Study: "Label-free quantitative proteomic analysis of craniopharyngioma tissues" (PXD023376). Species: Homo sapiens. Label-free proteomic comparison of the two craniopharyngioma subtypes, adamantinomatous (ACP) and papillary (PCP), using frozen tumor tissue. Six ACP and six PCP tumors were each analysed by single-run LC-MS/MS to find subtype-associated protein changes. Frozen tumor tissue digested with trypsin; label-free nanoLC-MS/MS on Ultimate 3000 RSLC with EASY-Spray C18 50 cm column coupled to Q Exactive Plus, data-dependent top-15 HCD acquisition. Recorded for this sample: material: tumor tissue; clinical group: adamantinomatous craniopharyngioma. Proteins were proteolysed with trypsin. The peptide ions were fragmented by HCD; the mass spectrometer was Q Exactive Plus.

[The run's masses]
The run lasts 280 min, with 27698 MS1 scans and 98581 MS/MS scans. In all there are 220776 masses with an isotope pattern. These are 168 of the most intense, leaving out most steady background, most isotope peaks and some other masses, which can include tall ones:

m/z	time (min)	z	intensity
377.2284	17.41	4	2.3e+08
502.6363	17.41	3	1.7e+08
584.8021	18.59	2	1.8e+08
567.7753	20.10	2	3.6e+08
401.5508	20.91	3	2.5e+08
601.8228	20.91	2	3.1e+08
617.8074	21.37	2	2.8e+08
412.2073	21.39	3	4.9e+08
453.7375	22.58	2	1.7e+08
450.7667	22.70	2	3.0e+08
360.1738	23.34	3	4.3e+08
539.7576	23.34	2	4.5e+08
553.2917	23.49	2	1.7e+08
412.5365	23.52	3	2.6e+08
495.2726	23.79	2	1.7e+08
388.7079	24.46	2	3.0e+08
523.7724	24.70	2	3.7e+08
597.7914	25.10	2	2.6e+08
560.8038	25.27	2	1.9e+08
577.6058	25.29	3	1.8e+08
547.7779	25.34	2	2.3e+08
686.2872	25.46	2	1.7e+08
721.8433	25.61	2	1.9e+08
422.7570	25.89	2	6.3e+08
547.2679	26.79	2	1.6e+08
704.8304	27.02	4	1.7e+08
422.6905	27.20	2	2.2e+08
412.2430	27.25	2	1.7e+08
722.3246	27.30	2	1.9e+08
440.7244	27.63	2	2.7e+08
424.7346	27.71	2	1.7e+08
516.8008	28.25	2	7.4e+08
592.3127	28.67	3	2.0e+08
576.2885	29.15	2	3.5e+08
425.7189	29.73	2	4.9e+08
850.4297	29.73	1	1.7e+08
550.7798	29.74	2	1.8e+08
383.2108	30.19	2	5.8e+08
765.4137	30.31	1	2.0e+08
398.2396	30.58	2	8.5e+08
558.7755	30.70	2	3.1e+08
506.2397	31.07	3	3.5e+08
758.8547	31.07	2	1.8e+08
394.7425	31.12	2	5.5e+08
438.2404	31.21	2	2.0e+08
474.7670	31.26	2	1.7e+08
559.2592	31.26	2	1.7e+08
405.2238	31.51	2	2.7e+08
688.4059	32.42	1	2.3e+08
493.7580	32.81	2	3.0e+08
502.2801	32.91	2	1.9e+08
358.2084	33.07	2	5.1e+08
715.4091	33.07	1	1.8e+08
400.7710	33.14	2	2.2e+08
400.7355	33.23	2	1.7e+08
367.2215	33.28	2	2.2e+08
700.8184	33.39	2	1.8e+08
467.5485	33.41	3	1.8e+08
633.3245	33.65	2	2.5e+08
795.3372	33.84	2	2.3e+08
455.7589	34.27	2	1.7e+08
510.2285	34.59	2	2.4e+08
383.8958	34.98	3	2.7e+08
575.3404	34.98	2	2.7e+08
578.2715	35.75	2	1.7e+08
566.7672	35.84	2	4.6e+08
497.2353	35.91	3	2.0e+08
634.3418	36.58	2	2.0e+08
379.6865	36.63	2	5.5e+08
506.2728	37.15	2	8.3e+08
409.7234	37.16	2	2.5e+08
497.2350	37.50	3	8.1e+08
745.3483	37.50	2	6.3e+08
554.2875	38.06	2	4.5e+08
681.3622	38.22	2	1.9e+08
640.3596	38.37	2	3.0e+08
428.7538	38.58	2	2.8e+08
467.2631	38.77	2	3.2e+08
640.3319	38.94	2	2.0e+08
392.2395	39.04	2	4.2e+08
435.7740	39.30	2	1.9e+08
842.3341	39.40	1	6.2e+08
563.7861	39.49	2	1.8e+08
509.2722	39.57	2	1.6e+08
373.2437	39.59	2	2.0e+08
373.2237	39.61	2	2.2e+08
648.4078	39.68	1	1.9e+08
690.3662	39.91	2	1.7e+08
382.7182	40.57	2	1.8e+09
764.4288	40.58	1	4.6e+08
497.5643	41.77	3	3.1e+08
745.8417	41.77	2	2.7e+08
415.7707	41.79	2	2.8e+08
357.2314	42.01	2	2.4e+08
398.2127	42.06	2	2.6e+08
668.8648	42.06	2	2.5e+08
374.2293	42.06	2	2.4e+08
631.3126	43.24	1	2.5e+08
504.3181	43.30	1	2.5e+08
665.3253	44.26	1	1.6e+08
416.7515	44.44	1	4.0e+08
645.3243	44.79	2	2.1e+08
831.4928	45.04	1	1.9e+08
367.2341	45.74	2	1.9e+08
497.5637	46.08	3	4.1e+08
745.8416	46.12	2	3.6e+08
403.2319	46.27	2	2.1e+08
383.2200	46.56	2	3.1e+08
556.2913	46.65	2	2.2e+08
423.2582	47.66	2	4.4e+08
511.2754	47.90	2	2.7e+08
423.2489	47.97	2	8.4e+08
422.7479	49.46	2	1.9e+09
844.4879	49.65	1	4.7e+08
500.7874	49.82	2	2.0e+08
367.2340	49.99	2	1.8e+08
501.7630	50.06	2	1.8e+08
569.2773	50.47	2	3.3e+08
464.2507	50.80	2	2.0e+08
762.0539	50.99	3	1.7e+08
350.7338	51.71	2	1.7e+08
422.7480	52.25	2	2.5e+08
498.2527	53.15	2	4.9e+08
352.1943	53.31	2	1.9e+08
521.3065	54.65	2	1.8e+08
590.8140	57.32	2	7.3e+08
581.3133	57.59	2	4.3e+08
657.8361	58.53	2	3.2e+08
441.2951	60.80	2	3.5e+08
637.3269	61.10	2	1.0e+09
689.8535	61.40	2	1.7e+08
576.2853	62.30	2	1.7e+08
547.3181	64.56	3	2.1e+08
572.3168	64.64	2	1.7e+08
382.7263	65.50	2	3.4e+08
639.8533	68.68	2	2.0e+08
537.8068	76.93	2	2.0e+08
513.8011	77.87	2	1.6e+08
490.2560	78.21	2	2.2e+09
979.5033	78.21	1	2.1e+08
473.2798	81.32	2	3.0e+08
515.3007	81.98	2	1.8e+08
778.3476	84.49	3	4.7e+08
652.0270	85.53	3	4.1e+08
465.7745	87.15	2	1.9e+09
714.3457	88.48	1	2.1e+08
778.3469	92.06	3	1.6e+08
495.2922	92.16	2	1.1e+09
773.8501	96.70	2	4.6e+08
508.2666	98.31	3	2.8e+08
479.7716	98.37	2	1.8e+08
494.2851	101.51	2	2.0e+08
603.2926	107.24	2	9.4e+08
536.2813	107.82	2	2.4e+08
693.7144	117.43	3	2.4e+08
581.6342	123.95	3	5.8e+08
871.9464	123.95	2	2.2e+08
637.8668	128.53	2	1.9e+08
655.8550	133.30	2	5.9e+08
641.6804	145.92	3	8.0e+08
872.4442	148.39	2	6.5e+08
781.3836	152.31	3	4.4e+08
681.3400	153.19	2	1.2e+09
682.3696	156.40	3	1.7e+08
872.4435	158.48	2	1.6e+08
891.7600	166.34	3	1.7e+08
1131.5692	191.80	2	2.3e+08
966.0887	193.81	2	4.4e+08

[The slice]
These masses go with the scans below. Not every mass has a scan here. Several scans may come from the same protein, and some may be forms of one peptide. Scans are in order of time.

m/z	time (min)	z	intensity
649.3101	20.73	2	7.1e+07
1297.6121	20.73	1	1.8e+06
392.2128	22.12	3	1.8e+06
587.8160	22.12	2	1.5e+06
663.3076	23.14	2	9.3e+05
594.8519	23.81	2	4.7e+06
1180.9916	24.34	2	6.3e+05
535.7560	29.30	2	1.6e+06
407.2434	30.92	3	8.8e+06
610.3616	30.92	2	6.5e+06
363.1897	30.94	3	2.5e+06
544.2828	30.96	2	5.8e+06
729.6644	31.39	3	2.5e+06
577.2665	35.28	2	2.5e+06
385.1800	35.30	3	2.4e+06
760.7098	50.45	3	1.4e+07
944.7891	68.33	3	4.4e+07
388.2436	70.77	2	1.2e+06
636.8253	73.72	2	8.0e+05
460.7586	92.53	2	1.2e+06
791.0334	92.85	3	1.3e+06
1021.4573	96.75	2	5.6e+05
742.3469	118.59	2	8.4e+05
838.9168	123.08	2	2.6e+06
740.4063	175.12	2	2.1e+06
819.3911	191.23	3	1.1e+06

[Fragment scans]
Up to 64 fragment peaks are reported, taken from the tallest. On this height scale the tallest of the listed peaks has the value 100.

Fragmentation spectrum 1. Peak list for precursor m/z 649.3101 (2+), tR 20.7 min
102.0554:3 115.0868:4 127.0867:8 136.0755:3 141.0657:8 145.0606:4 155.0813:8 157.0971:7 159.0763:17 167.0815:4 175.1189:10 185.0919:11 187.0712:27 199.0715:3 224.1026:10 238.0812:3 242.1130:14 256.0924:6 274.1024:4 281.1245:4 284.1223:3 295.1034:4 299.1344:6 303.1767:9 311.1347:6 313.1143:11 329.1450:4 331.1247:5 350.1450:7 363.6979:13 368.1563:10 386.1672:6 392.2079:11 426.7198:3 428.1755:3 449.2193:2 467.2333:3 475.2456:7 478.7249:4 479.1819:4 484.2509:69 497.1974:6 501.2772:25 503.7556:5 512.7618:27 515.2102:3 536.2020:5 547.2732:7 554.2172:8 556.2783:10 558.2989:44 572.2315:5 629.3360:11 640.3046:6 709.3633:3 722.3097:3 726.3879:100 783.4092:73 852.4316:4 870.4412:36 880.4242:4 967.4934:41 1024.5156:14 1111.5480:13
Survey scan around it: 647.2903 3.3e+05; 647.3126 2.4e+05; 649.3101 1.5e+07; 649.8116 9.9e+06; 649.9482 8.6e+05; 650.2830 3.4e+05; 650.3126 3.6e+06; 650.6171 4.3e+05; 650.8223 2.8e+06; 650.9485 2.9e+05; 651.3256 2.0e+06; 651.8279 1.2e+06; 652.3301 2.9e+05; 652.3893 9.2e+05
Peaks accounted for: 175.1189 [y1 +R], 303.1767 [y3 +GA], 501.2772 [y5 +PT], 558.2989 [y6 +G], 629.3360 [y7 +A], 726.3879 [y8 +P], 363.6979 [y8^2], 783.4092 [y9 +G], 392.2079 [y9^2], 870.4412 [y10 +S], 967.4934 [y11 +P], 484.2509 [y11^2], 1024.5156 [y12 +G], 512.7618 [y12^2], 1111.5480 [y13 +S], 556.2783 [y13^2], 187.0712 [b2 +GE], 274.1024 [b3 +S], 331.1247 [b4 +G], 428.1755 [b5 +P], 515.2102 [b6 +S], 572.2315 [b7 +G], 709.3633 [y8-17], 852.4316 [y10-18], 426.7198 [y10-18^2], 475.2456 [y11-18^2], 503.7556 [y12-18^2], 547.2732 [y13-18^2], 256.0924 [b3-18], 313.1143 [b4-18], 497.1974 [b6-18], 554.2172 [b7-18], 722.3097 [b9-18], 159.0763 [a2], 640.3046 [p-18^2], 127.0867 [internal GP-28], 145.0606 [internal SG], 155.0813 [internal GP], 157.0971 [internal PS-28], 167.0815 [internal PS-18], 185.0919 [internal PS], 224.1026 [internal SGP-18], 242.1130 [internal SGP], 299.1344 [internal GPSG], 329.1450 [internal SGPS], 102.0554 [Imm-E]
Proposed sequence: GESGPSGPAGPTGAR, 0.99

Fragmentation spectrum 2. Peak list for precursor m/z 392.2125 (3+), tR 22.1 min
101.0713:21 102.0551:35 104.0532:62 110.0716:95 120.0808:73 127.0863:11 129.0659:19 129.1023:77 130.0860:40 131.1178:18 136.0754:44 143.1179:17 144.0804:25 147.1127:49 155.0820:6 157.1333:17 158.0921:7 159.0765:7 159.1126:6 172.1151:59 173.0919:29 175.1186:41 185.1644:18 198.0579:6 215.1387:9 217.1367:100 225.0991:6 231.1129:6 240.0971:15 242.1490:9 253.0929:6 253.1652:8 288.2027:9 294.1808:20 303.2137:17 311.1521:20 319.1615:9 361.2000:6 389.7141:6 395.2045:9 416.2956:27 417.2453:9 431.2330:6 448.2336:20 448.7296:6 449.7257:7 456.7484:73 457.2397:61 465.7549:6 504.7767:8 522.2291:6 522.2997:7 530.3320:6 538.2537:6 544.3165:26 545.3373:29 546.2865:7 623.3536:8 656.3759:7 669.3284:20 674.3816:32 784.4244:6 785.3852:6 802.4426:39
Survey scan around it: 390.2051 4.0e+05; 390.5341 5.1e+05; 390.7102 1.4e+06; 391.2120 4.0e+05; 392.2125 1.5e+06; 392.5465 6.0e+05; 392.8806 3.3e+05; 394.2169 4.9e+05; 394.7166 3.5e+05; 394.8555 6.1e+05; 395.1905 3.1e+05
Peaks accounted for: 147.1127 [y1 +K], 303.2137 [y2 +R], 416.2956 [y3 +I], 545.3373 [y4 +E], 674.3816 [y5 +E], 802.4426 [y6 +Q], 465.7549 [y7^2 +Q], 522.2997 [y8^2 +I], 129.1023 [y1-18], 130.0860 [y1-17], 656.3759 [y5-18], 784.4244 [y6-18], 456.7484 [y7-18^2], 457.2397 [y7-17^2], 217.1367 [a2], 101.0713 [Imm-Q], 102.0551 [Imm-E], 104.0532 [Imm-M]
Proposed sequence: MIQQEEIRK, 0.99

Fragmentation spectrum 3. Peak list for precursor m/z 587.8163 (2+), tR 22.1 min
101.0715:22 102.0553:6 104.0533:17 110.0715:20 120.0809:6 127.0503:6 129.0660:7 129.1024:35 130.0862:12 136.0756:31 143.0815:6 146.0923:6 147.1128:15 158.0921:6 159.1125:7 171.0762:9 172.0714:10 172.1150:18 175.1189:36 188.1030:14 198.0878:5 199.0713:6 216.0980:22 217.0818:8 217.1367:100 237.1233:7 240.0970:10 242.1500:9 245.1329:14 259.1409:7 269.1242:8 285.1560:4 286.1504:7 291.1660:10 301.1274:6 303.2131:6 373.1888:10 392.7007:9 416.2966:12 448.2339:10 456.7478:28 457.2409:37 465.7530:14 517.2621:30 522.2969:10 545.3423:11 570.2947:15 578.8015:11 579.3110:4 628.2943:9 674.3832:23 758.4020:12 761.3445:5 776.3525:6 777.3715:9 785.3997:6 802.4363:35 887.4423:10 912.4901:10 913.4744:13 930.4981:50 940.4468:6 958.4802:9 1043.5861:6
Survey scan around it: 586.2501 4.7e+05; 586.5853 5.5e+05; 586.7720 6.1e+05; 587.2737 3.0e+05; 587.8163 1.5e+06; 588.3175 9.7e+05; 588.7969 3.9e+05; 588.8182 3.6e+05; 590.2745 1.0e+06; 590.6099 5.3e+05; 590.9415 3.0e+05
The same neutral mass as scan 2, in a different charge state and at about the same time. Recurring here: scan 2's y1, y2, y3, y4, y5, y6, y7^2 and y8^2.
Peaks accounted for: 147.1128 [y1 +K], 303.2131 [y2 +R], 416.2966 [y3 +I], 545.3423 [y4 +E], 674.3832 [y5 +E], 802.4363 [y6 +Q], 930.4981 [y7 +Q], 465.7530 [y7^2], 1043.5861 [y8 +I], 522.2969 [y8^2], 245.1329 [b2 +MI], 373.1888 [b3 +Q], 129.1024 [y1-18], 130.0862 [y1-17], 912.4901 [y7-18], 913.4744 [y7-17], 456.7478 [y7-18^2], 457.2409 [y7-17^2], 217.1367 [a2], 578.8015 [p-18^2], 579.3110 [p-17^2], 242.1500 [internal IQ], 101.0715 [Imm-Q], 102.0553 [Imm-E], 104.0533 [Imm-M]
Proposed sequence: MIQQEEIRK, 0.99

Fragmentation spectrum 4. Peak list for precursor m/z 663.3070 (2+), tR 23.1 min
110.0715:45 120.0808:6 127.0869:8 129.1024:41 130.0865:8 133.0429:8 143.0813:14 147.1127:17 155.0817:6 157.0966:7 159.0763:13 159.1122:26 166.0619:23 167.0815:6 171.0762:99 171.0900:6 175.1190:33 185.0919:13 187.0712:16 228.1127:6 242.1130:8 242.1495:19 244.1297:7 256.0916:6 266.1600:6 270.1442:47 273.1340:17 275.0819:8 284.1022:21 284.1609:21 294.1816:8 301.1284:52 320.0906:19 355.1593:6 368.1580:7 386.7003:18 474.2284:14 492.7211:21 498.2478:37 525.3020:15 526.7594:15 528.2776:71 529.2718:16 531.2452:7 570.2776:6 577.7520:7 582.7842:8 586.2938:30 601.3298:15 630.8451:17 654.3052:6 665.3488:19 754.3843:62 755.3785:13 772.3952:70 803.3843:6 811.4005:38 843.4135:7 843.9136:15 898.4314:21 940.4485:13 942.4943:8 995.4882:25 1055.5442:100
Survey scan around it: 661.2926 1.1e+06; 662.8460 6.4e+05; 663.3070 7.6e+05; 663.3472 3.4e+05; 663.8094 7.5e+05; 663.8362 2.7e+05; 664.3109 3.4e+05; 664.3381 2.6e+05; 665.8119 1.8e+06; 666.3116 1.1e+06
Compared with scan 1, the neutral mass is about 27.99 Da heavier. Shared peaks include scan 1's b2 and y1. Moved by the same mass: scan 1's y5 to 529.2718, y6 to 586.2938, y8 to 754.3843, y9 to 811.4005, y10 to 898.4314.
Peaks accounted for: 175.1190 [y1 +R], 529.2718 [y5], 586.2938 [y6 +G], 754.3843 [y8 +PA], 811.4005 [y9 +G], 898.4314 [y10 +S], 995.4882 [y11 +P], 498.2478 [y11^2], 526.7594 [y12^2 +G], 570.2776 [y13^2 +S], 187.0712 [b2 +GE], 256.0916 [b3-18], 159.0763 [a2], 654.3052 [p-18^2], 242.1130 [internal SGP], 355.1593 [internal AGPT(+27.99)]
Proposed sequence: GESGPSGPAGPT(+27.99)GAR, 0.85

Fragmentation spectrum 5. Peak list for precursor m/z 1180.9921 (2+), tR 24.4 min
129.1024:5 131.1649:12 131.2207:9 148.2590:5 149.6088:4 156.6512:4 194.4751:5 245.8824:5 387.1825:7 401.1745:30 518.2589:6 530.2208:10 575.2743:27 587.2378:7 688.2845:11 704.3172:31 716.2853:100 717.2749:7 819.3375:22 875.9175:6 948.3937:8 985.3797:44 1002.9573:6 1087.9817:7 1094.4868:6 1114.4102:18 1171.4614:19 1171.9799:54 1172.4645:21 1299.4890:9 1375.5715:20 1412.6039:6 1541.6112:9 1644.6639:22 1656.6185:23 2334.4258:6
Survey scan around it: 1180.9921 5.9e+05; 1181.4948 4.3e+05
Peaks accounted for: 518.2589 [y4], 575.2743 [y5 +G], 704.3172 [y6 +E], 819.3375 [y7 +D], 948.3937 [y8 +E], 1375.5715 [y12], 688.2845 [y12^2], 1644.6639 [y15 +PGD], 401.1745 [b3 +RED], 530.2208 [b4 +E], 587.2378 [b5 +G], 716.2853 [b6 +E], 985.3797 [b9 +PGD], 1114.4102 [b10 +E], 1171.4614 [b11 +G], 1299.4890 [b12 +Q], 1412.6039 [b13 +L], 1541.6112 [b14 +E], 1656.6185 [b15 +D], 129.1024 [y1-18], 387.1825 [y3-17], 1171.9799 [p-17^2], 1172.4645 [b11 iso1]
Proposed sequence: REDEGEPGDEGQLEDEGNQEK via the M+1 peak, 0.99

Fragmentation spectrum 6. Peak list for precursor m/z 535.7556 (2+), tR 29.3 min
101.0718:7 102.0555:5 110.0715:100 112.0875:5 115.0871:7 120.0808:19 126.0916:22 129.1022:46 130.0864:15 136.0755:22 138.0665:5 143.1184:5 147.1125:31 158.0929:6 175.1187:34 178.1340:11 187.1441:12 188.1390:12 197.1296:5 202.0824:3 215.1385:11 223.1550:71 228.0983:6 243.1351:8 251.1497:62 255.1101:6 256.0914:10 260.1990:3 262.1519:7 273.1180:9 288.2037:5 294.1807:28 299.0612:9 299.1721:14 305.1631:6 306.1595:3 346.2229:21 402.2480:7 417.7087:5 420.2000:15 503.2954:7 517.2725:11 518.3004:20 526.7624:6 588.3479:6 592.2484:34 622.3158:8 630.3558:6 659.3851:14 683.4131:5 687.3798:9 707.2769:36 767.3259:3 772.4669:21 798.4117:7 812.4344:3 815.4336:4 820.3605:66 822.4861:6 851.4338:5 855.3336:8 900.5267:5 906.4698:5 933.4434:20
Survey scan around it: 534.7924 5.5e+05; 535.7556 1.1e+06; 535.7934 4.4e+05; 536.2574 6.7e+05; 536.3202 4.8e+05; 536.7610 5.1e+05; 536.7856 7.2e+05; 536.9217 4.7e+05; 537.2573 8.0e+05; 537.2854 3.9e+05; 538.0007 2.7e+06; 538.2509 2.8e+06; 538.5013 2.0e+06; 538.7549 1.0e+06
Peaks accounted for: 175.1187 [y1 +R], 306.1595 [y2 +M], 420.2000 [y3 +N], 592.2484 [y5 +GD], 707.2769 [y6 +N(+0.98)], 820.3605 [y7 +L], 933.4434 [y8 +L], 251.1497 [b2 +HL], 158.0929 [y1-17], 346.2229 [b3-18], 223.1550 [a2], 110.0715 [Imm-H], 112.0875 [Imm-R-17]
Proposed sequence: HLLN(+0.98)GDNMR, 0.99

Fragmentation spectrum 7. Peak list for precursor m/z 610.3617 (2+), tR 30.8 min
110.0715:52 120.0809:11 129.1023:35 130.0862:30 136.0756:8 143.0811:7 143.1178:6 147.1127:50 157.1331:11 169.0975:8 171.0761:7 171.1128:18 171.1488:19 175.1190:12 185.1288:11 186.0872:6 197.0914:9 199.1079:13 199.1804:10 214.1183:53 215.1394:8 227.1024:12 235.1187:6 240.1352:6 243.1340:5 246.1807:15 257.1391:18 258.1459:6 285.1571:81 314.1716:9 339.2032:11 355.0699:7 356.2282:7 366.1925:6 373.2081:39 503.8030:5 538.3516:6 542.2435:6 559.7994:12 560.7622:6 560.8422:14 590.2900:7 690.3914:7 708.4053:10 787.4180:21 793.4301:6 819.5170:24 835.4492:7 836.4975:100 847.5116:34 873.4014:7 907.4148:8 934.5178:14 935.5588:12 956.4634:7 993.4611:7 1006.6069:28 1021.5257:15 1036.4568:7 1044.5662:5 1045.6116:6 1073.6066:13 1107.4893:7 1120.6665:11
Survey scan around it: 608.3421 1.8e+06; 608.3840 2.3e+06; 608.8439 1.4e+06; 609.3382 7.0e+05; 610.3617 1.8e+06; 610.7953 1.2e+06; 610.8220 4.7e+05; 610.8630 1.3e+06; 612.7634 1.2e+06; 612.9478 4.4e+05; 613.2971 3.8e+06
Peaks accounted for: 147.1127 [y1 +K], 373.2081 [y3 +PE], 836.4975 [y7], 935.5588 [y8 +V], 1006.6069 [y9 +A], 503.8030 [y9^2], 214.1183 [b2 +VN], 285.1571 [b3 +A], 847.5116 [b8], 1073.6066 [b10 +PE], 129.1023 [y1-18], 130.0862 [y1-17], 258.1459 [y2-18], 197.0914 [b2-17], 819.5170 [a8], 1045.6116 [a10], 143.1178 [internal AV-28], 171.1128 [internal AV], 186.0872 [internal NA], 199.1079 [internal PE-28], 227.1024 [internal PE], 690.3914 [internal PRPIPE]
Proposed sequence: VNAVPRPIPEK, 0.99
Probably mixed in: IAESTEWQEK [z=2] - 185.1288 [b2], 314.1716 [b3], 590.2900 [y4], 907.4148 [y7], 1036.4568 [y8], 1107.4893 [y9]

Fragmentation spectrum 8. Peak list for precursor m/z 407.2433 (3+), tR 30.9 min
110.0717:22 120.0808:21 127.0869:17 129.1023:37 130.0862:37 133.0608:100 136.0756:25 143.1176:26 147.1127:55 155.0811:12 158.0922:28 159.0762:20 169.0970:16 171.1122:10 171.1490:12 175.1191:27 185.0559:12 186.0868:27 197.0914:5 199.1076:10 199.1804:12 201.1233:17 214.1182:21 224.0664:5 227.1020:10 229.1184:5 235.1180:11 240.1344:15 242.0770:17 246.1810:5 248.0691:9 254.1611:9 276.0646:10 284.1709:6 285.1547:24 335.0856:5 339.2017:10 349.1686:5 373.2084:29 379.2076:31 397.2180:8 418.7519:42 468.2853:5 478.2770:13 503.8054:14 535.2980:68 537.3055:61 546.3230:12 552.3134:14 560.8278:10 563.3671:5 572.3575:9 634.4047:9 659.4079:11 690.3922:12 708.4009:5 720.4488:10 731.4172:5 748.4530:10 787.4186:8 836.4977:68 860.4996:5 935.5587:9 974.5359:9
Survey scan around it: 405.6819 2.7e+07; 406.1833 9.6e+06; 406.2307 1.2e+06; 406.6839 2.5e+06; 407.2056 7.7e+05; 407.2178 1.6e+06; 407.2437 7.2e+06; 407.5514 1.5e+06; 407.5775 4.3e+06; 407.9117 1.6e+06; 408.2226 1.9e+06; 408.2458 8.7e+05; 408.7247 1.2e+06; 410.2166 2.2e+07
Same neutral mass as scan 7, at another charge and at about the same time. Recurring here: that scan's b2, b3, y1, y3, y7, y8 and y9^2.
Peaks accounted for: 147.1127 [y1 +K], 373.2084 [y3 +PE], 836.4977 [y7], 418.7519 [y7^2], 935.5587 [y8 +V], 468.2853 [y8^2], 503.8054 [y9^2 +A], 560.8278 [y10^2 +N], 214.1182 [b2 +VN], 285.1547 [b3 +A], 537.3055 [b10^2], 129.1023 [y1-18], 130.0862 [y1-17], 552.3134 [y10-17^2], 197.0914 [b2-17], 690.3922 [internal PRPIPE]
Proposed sequence: VNAVPRPIPEK, 0.99

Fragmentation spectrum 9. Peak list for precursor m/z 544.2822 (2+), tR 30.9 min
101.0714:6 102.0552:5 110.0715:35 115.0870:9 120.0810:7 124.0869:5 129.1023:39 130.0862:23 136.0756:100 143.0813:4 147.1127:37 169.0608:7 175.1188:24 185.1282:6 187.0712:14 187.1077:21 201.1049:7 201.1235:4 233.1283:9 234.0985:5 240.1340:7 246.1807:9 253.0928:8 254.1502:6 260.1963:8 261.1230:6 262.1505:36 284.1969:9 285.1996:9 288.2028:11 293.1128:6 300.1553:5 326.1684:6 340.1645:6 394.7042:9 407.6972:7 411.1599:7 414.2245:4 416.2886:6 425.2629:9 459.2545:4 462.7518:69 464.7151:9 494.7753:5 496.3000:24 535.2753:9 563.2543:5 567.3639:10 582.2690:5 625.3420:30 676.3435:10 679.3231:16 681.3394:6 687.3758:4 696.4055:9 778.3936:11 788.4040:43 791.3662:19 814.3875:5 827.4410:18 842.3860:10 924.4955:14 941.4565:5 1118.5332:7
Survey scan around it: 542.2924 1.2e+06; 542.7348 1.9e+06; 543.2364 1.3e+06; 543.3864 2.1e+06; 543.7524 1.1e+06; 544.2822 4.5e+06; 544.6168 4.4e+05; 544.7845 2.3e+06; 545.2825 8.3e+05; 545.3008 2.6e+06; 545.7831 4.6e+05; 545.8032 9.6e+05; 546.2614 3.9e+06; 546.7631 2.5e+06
Peaks accounted for: 175.1188 [y1 +R], 288.2028 [y2 +I], 425.2629 [y3 +H], 496.3000 [y4 +A], 625.3420 [y5 +E], 788.4040 [y6 +Y], 394.7042 [y6^2], 187.0712 [b2 +EG], 300.1553 [b3 +I], 169.0608 [b2-18], 102.0552 [a1], 535.2753 [p-18^2], 110.0715 [Imm-H], 136.0756 [Imm-Y]
Proposed sequence: EGIYEAHIR, 0.99

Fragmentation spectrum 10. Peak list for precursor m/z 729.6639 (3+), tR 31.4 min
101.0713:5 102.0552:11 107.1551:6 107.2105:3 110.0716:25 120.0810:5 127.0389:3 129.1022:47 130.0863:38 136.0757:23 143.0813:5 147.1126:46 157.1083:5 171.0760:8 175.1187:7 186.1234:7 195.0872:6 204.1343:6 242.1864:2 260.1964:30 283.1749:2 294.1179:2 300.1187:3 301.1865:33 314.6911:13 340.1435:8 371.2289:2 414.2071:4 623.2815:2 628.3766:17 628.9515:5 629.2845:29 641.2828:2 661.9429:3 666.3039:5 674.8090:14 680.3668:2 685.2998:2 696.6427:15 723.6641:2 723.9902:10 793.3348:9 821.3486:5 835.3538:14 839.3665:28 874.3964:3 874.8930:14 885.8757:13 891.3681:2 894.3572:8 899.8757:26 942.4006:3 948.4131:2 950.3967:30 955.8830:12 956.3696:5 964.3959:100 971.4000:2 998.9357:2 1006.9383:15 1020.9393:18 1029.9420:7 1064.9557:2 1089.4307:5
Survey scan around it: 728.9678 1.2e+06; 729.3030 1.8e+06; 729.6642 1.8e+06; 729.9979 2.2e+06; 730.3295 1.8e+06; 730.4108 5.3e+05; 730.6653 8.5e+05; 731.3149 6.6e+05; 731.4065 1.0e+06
Peaks accounted for: 147.1126 [y1 +K], 260.1964 [y2 +L], 674.8090 [y10^2], 414.2071 [b3 +RQE], 839.3665 [b6 +FYD], 835.3538 [b12^2], 899.8757 [b13^2 +E], 964.3959 [b14^2 +E], 1020.9393 [b15^2 +L], 129.1022 [y1-18], 130.0863 [y1-17], 242.1864 [y2-18], 371.2289 [y3-18], 666.3039 [y10-17^2], 1006.9383 [y15-18^2], 821.3486 [b6-18], 950.3967 [b7-17], 891.3681 [b13-17^2], 955.8830 [b14-17^2], 723.6641 [p-18^3], 723.9902 [p-17^3], 101.0713 [Imm-Q], 102.0552 [Imm-E], 120.0810 [Imm-F], 136.0757 [Imm-Y]
Proposed sequence: RQEFYDQC(+57.02)QREEEELK, 0.90

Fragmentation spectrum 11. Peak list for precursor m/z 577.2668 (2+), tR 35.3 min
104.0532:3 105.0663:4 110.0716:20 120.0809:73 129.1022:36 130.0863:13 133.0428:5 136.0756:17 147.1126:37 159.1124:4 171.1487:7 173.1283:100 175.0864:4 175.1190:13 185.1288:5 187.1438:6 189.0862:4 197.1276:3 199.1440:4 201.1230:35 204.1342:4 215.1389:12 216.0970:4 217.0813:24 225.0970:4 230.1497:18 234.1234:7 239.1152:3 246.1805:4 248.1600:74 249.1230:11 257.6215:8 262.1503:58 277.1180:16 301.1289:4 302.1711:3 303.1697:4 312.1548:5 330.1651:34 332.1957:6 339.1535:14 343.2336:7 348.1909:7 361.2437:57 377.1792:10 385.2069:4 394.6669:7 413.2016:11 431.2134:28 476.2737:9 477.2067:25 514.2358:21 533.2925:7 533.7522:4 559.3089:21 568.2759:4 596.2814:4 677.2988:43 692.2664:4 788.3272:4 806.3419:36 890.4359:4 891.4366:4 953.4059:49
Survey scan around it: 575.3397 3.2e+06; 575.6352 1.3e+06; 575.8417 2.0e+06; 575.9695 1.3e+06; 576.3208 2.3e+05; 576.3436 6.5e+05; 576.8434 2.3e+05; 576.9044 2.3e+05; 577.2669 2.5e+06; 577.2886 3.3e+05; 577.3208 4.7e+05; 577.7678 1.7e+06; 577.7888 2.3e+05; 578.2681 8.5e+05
Peaks accounted for: 175.1190 [y1 +R], 262.1503 [y2 +S], 377.1792 [y3 +D], 514.2358 [y4 +H], 257.6215 [y4^2], 677.2988 [y5 +Y], 339.1535 [y5^2], 806.3419 [y6 +E], 953.4059 [y7 +F], 477.2067 [y7^2], 533.7522 [y8^2 +L], 201.1230 [b2 +SL], 348.1909 [b3 +F], 788.3272 [y6-18], 394.6669 [y6-18^2], 173.1283 [a2], 249.1230 [internal FE-28], 277.1180 [internal FE], 301.1289 [internal YH], 110.0716 [Imm-H], 120.0809 [Imm-F], 136.0756 [Imm-Y]
Proposed sequence: SLFEYHDSR, 0.99

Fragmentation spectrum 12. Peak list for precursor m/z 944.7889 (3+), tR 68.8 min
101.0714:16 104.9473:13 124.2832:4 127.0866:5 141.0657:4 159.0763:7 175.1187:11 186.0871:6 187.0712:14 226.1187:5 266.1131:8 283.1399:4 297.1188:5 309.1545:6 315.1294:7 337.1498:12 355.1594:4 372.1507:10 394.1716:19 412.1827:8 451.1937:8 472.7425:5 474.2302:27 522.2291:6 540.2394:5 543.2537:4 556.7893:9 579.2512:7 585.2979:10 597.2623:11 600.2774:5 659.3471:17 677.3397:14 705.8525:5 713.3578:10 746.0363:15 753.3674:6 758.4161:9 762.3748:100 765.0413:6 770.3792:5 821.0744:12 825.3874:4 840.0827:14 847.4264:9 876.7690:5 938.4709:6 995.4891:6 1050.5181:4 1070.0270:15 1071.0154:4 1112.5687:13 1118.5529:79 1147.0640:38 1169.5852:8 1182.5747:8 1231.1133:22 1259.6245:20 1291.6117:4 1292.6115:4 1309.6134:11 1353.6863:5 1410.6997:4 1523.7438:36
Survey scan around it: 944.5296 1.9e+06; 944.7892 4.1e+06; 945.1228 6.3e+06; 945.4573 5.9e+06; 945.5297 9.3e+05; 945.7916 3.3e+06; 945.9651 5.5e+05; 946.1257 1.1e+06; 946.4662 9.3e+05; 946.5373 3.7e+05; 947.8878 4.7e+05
Peaks accounted for: none made
Proposed sequence: no reliable match

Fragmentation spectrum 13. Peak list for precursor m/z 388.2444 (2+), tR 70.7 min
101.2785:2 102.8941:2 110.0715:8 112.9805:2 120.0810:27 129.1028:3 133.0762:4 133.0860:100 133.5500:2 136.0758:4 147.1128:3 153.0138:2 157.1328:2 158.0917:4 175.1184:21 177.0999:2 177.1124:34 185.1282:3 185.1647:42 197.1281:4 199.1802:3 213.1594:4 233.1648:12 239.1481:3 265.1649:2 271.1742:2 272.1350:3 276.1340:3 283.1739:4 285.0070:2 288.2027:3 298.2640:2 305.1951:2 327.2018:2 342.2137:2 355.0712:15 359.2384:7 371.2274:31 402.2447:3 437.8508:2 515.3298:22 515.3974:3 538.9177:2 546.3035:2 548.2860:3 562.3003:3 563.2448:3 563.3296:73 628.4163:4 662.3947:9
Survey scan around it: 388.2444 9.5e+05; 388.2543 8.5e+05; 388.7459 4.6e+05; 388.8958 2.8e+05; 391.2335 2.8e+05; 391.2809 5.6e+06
Peaks accounted for: 175.1184 [y1 +R], 288.2027 [y2 +L], 359.2384 [y3 +A], 563.3296 [y5 +GF], 662.3947 [y6 +V], 213.1594 [b2 +LV], 158.0917 [y1-17], 271.1742 [y2-17], 342.2137 [y3-17], 546.3035 [y5-17], 185.1647 [a2], 276.1340 [internal GFA], 120.0810 [Imm-F]
Proposed sequence: LVGFALR, 0.85

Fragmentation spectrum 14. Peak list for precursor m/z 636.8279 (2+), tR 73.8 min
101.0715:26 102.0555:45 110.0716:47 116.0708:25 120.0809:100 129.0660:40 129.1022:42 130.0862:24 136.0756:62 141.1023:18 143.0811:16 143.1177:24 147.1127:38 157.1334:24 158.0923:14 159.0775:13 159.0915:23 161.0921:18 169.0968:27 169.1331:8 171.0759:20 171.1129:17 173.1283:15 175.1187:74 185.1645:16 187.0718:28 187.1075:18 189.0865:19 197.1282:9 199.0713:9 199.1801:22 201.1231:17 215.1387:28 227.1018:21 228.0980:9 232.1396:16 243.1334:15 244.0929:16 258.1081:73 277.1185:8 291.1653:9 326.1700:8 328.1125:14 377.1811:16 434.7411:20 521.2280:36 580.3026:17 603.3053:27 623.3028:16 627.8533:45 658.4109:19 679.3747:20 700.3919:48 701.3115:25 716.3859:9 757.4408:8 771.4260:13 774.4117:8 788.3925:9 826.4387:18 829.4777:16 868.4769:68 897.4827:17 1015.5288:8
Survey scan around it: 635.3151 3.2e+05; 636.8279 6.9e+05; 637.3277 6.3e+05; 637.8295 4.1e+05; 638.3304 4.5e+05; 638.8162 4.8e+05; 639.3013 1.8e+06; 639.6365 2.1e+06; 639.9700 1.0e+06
Peaks accounted for: 147.1127 [y1 +K], 700.3919 [y6], 771.4260 [y7 +A], 868.4769 [y8 +P], 434.7411 [y8^2], 129.0660 [b2 +AG], 258.1081 [b3 +E], 129.1022 [y1-18], 130.0862 [y1-17], 101.0715 [a2], 326.1700 [internal PEV], 623.3028 [internal PAPEVE], 102.0555 [Imm-E], 120.0809 [Imm-F]
Proposed sequence: AGEFPAPEVEVK, 0.99

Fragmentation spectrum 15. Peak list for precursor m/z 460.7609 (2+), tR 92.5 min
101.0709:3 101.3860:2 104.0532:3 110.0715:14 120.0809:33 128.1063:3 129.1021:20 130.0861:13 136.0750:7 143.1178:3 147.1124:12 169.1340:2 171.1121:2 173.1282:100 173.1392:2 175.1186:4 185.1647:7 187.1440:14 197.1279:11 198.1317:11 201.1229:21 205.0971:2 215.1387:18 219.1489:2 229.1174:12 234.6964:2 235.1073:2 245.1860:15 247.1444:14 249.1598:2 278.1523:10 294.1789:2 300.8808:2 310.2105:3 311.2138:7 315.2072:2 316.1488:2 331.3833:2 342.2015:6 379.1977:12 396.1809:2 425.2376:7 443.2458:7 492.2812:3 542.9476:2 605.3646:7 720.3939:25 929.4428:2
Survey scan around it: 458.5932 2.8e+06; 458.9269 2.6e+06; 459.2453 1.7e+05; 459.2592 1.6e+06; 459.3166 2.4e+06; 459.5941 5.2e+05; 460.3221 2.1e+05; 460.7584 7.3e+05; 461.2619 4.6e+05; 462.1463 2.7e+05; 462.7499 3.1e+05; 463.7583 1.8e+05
Peaks accounted for: 147.1124 [y1 +K], 278.1523 [y2 +M], 379.1977 [y3 +T], 492.2812 [y4 +L], 605.3646 [y5 +L], 720.3939 [y6 +D], 201.1229 [b2 +SL], 316.1488 [b3 +D], 129.1021 [y1-18], 130.0861 [y1-17], 294.1789 [y5-18^2], 173.1282 [a2], 187.1440 [internal LT-28], 197.1279 [internal LT-18], 215.1387 [internal LT], 229.1174 [internal LD], 342.2015 [internal LDL], 443.2458 [internal DLLT], 104.0532 [Imm-M]
Proposed sequence: SLDLLTMK, 0.99

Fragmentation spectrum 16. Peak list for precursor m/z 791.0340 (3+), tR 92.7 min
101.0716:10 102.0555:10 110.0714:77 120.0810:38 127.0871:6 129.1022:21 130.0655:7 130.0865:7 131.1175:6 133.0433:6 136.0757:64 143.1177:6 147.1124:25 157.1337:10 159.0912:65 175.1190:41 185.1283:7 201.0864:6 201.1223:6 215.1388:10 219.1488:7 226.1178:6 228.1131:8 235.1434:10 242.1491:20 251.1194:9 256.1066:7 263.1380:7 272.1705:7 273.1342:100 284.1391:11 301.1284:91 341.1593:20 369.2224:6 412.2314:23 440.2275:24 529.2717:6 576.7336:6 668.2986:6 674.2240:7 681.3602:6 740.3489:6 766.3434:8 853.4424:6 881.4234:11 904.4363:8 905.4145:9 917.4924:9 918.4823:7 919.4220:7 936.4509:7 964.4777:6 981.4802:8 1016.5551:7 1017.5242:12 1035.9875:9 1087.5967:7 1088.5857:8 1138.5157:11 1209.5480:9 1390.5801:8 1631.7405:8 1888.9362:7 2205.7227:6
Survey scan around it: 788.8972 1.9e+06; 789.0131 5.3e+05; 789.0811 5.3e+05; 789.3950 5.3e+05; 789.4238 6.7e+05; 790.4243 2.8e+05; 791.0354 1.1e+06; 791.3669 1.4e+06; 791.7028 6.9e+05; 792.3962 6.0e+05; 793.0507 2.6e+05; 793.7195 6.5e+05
Peaks accounted for: 147.1124 [y1 +K], 668.2986 [y5], 919.4220 [y7 +NH], 1390.5801 [y11], 1631.7405 [y13 +LQ], 1035.9875 [y17^2], 301.1284 [b2 +HY], 740.3489 [b6], 853.4424 [b7 +L], 981.4802 [b8 +Q], 129.1022 [y1-18], 130.0865 [y1-17], 964.4777 [b8-17], 273.1342 [a2], 242.1491 [internal LQ], 284.1391 [internal PW], 341.1593 [internal PWG], 440.2275 [internal PWGV], 101.0716 [Imm-Q], 102.0555 [Imm-E], 110.0714 [Imm-H], 120.0810 [Imm-F], 133.0433 [Imm-C(cam)], 136.0757 [Imm-Y], 159.0912 [Imm-W]
Proposed sequence: HYPWGVLQVENENHC(+57.02)DFVK, 0.90

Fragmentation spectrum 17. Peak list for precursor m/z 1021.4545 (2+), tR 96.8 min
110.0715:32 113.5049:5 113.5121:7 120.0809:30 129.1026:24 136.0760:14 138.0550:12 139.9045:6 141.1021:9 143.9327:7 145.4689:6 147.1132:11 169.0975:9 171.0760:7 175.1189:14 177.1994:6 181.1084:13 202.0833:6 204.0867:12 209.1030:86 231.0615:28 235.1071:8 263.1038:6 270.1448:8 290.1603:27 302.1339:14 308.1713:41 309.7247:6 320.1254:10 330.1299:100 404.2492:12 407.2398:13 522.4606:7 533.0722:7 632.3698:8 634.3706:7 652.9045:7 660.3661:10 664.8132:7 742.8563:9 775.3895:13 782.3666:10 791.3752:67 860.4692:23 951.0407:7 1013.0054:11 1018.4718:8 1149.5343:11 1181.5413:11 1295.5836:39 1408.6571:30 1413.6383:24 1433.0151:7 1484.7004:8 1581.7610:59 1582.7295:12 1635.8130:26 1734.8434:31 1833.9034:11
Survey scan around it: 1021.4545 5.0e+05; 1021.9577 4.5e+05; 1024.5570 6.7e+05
Peaks accounted for: 147.1132 [y1 +K], 404.2492 [y3 +KE], 632.3698 [y5 +LD], 860.4692 [y7 +ID], 1149.5343 [y9 +C(+57.02)E], 1413.6383 [y11 +TY], 1484.7004 [y12 +A], 742.8563 [y12^2], 1581.7610 [y13 +P], 791.3752 [y13^2], 231.0615 [b2 +DD], 330.1299 [b3 +V], 129.1026 [y1-18], 1295.5836 [y10-17], 782.3666 [y13-18^2], 302.1339 [a3], 141.1021 [internal PA-28], 169.0975 [internal PA], 270.1448 [internal PAT], 136.0760 [Imm-Y]
Proposed sequence: DDVMPATYC(+57.02)EIDLDKEK, 0.99
Probably mixed in: HAVVNLINYQDDAELATR [z=2] - 175.1189 [y1], 209.1030 [b2], 308.1713 [b3], 407.2398 [b4], 634.3706 [b6], 660.3661 [y6], 1181.5413 [y10]

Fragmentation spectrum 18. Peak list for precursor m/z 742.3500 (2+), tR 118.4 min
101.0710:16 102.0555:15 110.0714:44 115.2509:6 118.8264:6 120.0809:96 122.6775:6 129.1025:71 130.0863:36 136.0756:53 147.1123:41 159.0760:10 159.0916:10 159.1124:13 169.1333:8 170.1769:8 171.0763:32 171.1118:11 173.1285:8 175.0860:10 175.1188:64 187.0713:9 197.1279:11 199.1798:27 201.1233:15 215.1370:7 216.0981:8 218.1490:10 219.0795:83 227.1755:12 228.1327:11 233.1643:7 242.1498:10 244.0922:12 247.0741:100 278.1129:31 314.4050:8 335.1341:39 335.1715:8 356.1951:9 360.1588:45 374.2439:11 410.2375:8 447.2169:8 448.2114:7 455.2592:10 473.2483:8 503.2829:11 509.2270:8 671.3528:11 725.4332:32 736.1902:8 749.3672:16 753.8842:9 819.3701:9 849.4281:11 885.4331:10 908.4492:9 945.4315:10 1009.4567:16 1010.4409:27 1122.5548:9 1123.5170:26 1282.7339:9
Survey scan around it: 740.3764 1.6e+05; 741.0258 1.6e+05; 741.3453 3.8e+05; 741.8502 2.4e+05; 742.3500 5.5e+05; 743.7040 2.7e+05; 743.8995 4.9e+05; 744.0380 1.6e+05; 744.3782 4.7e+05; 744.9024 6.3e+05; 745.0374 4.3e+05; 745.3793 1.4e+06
Peaks accounted for: 147.1123 [y1 +K], 374.2439 [y3 +NL], 503.2829 [y4 +E], 849.4281 [y7 +TNM], 1009.4567 [y8 +C(+57.02)], 1122.5548 [y9 +L], 247.0741 [b2 +DM], 360.1588 [b3 +L], 473.2483 [b4 +L], 129.1025 [y1-18], 130.0863 [y1-17], 219.0795 [a2], 102.0555 [Imm-E]
Proposed sequence: DMLLC(+57.02)TNMENLK via the M+2 peak, 0.50; DMLLC(+57.02)TN(+0.98)MENLK via the M+1 peak, 0.50

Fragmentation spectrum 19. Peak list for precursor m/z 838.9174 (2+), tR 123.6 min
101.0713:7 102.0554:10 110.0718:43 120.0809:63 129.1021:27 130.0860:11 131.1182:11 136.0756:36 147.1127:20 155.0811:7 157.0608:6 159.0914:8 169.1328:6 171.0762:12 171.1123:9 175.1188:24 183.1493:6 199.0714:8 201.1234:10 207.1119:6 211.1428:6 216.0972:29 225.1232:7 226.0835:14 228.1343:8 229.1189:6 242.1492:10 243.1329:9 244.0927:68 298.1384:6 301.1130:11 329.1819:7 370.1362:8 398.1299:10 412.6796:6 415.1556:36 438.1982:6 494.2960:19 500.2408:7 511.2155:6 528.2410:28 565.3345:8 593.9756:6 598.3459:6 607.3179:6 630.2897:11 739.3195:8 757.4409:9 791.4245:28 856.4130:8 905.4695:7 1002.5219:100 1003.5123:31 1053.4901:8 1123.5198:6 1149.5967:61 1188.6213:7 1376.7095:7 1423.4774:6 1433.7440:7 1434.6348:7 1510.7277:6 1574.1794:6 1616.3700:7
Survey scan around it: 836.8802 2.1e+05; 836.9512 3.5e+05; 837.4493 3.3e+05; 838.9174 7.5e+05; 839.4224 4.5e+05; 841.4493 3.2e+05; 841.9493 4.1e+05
Peaks accounted for: 147.1127 [y1 +K], 494.2960 [y4 +TFV], 565.3345 [y5 +A], 791.4245 [y7 +PE], 905.4695 [y8 +N], 1002.5219 [y9 +P], 1149.5967 [y10 +F], 1376.7095 [y12 +NI], 1433.7440 [y13 +G], 244.0927 [b2 +NE], 301.1130 [b3 +G], 415.1556 [b4 +N], 528.2410 [b5 +I], 129.1021 [y1-18], 130.0860 [y1-17], 226.0835 [b2-18], 398.1299 [b4-17], 511.2155 [b5-17], 216.0972 [a2], 228.1343 [internal NI], 298.1384 [internal PEA], 438.1982 [internal PNPE], 102.0554 [Imm-E], 120.0809 [Imm-F]
Proposed sequence: NEGNIFPNPEATFVK, 0.99

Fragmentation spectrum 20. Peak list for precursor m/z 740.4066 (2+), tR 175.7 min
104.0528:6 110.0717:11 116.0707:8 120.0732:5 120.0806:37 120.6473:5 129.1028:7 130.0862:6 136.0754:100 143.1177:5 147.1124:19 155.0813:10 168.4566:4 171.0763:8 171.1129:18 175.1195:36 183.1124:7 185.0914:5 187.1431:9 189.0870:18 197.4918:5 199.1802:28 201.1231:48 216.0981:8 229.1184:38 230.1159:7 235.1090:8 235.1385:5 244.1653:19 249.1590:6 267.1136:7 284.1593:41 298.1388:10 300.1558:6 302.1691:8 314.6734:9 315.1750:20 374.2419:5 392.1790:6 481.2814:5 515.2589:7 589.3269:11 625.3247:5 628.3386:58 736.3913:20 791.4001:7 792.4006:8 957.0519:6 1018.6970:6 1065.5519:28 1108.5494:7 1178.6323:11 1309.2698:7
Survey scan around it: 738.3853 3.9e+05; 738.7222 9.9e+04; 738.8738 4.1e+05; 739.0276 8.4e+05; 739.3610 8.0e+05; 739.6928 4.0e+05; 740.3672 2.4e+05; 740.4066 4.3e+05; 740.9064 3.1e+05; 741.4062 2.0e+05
Peaks accounted for: 147.1124 [y1 +K], 374.2419 [y3 +NL], 589.3269 [y5 +NT], 736.3913 [y6 +F], 1065.5519 [y9 +DTL], 1178.6323 [y10 +I], 189.0870 [b2 +ST], 302.1691 [b3 +L], 129.1028 [y1-18], 130.0862 [y1-17], 171.0763 [b2-18], 284.1593 [b3-18], 120.0806 [Imm-F]
Proposed sequence: STLIDTLFNTNLK, 0.99

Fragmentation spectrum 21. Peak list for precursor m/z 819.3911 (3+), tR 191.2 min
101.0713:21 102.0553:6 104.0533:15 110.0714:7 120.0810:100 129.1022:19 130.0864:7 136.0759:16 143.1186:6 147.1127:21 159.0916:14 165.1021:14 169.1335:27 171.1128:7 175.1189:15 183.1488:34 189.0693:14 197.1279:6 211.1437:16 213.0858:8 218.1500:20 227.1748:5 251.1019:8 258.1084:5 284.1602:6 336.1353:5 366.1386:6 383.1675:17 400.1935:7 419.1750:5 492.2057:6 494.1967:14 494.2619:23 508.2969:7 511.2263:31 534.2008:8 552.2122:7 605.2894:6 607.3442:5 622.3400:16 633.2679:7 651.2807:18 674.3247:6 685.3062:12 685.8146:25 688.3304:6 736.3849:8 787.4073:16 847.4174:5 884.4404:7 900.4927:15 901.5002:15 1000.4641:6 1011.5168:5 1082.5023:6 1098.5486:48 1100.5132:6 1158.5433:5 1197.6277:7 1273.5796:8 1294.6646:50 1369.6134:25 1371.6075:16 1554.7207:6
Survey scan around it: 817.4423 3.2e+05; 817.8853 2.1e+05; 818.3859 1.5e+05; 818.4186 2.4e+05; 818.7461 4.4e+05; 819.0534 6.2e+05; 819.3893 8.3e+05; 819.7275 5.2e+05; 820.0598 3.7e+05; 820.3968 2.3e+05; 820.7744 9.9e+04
Peaks accounted for: 147.1127 [y1 +K], 218.1500 [y2 +A], 494.2619 [y4 +FE], 607.3442 [y5 +I], 736.3849 [y6 +E], 1011.5168 [y8 +FQ], 1098.5486 [y9 +S], 1197.6277 [y10 +V], 1294.6646 [y11 +P], 189.0693 [b2 +MG], 336.1353 [b3 +F], 552.2122 [b5 +TD], 651.2807 [b6 +V], 129.1022 [y1-18], 130.0864 [y1-17], 847.4174 [y7-17], 419.1750 [b4-18], 534.2008 [b5-18], 633.2679 [b6-18], 169.1335 [internal PV-28], 197.1279 [internal PV], 258.1084 [internal QE], 284.1602 [internal PVS], 383.1675 [internal GPNN], 492.2057 [internal SFQE], 688.3304 [internal PVSFQE], 101.0713 [Imm-Q], 102.0553 [Imm-E], 104.0533 [Imm-M], 120.0810 [Imm-F]
Proposed sequence: MGFTDVGPNNQPVSFQEIFEAK via the M+1 peak, 0.90

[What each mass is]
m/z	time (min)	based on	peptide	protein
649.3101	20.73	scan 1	GESGPSGPAGPTGAR	COL1A1
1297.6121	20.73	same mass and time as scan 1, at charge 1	GESGPSGPAGPTGAR	COL1A1
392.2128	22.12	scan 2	MIQQEEIRK	SEPTIN14 (or a close relative)
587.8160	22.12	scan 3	MIQQEEIRK	SEPTIN14 (or a close relative)
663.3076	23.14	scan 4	GESGPSGPAGPT(+27.99)GAR	COL1A1
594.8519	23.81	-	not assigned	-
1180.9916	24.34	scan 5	REDEGEPGDEGQLEDEGNQEK via the M+1 peak	TCEAL5
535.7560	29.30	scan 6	HLLN(+0.98)GDNMR	PITRM1
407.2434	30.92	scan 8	VNAVPRPIPEK	TM9SF3
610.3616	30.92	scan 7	VNAVPRPIPEK	TM9SF3
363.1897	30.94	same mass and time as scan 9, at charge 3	EGIYEAHIR	CLCN3
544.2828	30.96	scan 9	EGIYEAHIR	CLCN3
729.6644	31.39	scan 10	RQEFYDQC(+57.02)QREEEELK	SEPTIN14
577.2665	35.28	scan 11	SLFEYHDSR	SEPTIN14
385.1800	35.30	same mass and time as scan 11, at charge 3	SLFEYHDSR	SEPTIN14
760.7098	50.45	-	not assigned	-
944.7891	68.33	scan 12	not assigned	-
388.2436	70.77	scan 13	LVGFALR	CLCN3
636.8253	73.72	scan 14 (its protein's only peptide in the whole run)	AGEFPAPEVEVK	TMEM218 (rests on one peptide)
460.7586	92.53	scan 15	SLDLLTMK	SEPTIN14
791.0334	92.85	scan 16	HYPWGVLQVENENHC(+57.02)DFVK	SEPTIN14
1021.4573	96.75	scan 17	DDVMPATYC(+57.02)EIDLDKEK	TM9SF3
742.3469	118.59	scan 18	DMLLC(+57.02)TNMENLK via the M+2 peak (uncertain)	SEPTIN14
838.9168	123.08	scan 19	NEGNIFPNPEATFVK	SUPT16H
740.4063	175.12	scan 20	STLIDTLFNTNLK	SEPTIN14
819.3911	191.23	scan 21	MGFTDVGPNNQPVSFQEIFEAK via the M+1 peak	SEPTIN14

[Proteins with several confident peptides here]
- Scans 2, 3, 10, 11, 15, 16, 18, 20 and 21: 8 peptides of Septin-14 (SEPTIN14, Q6ZU15). These scans cover residues 66-78, 149-157, 174-181, 265-283, 286-297, 316-353 and 383-391 of its 432 residues. 1 of the peptides could also come from a close relative.
- Scans 7, 8 and 17: 2 peptides of Transmembrane 9 superfamily member 3 (TM9SF3, Q9HD45). These scans cover residues 100-116 and 430-440 of its 589 residues.
- Scans 9 and 13: 2 peptides of H(+)/Cl(-) exchange transporter 3 (CLCN3, P51790). These scans cover residues 627-635 and 703-709 of its 818 residues.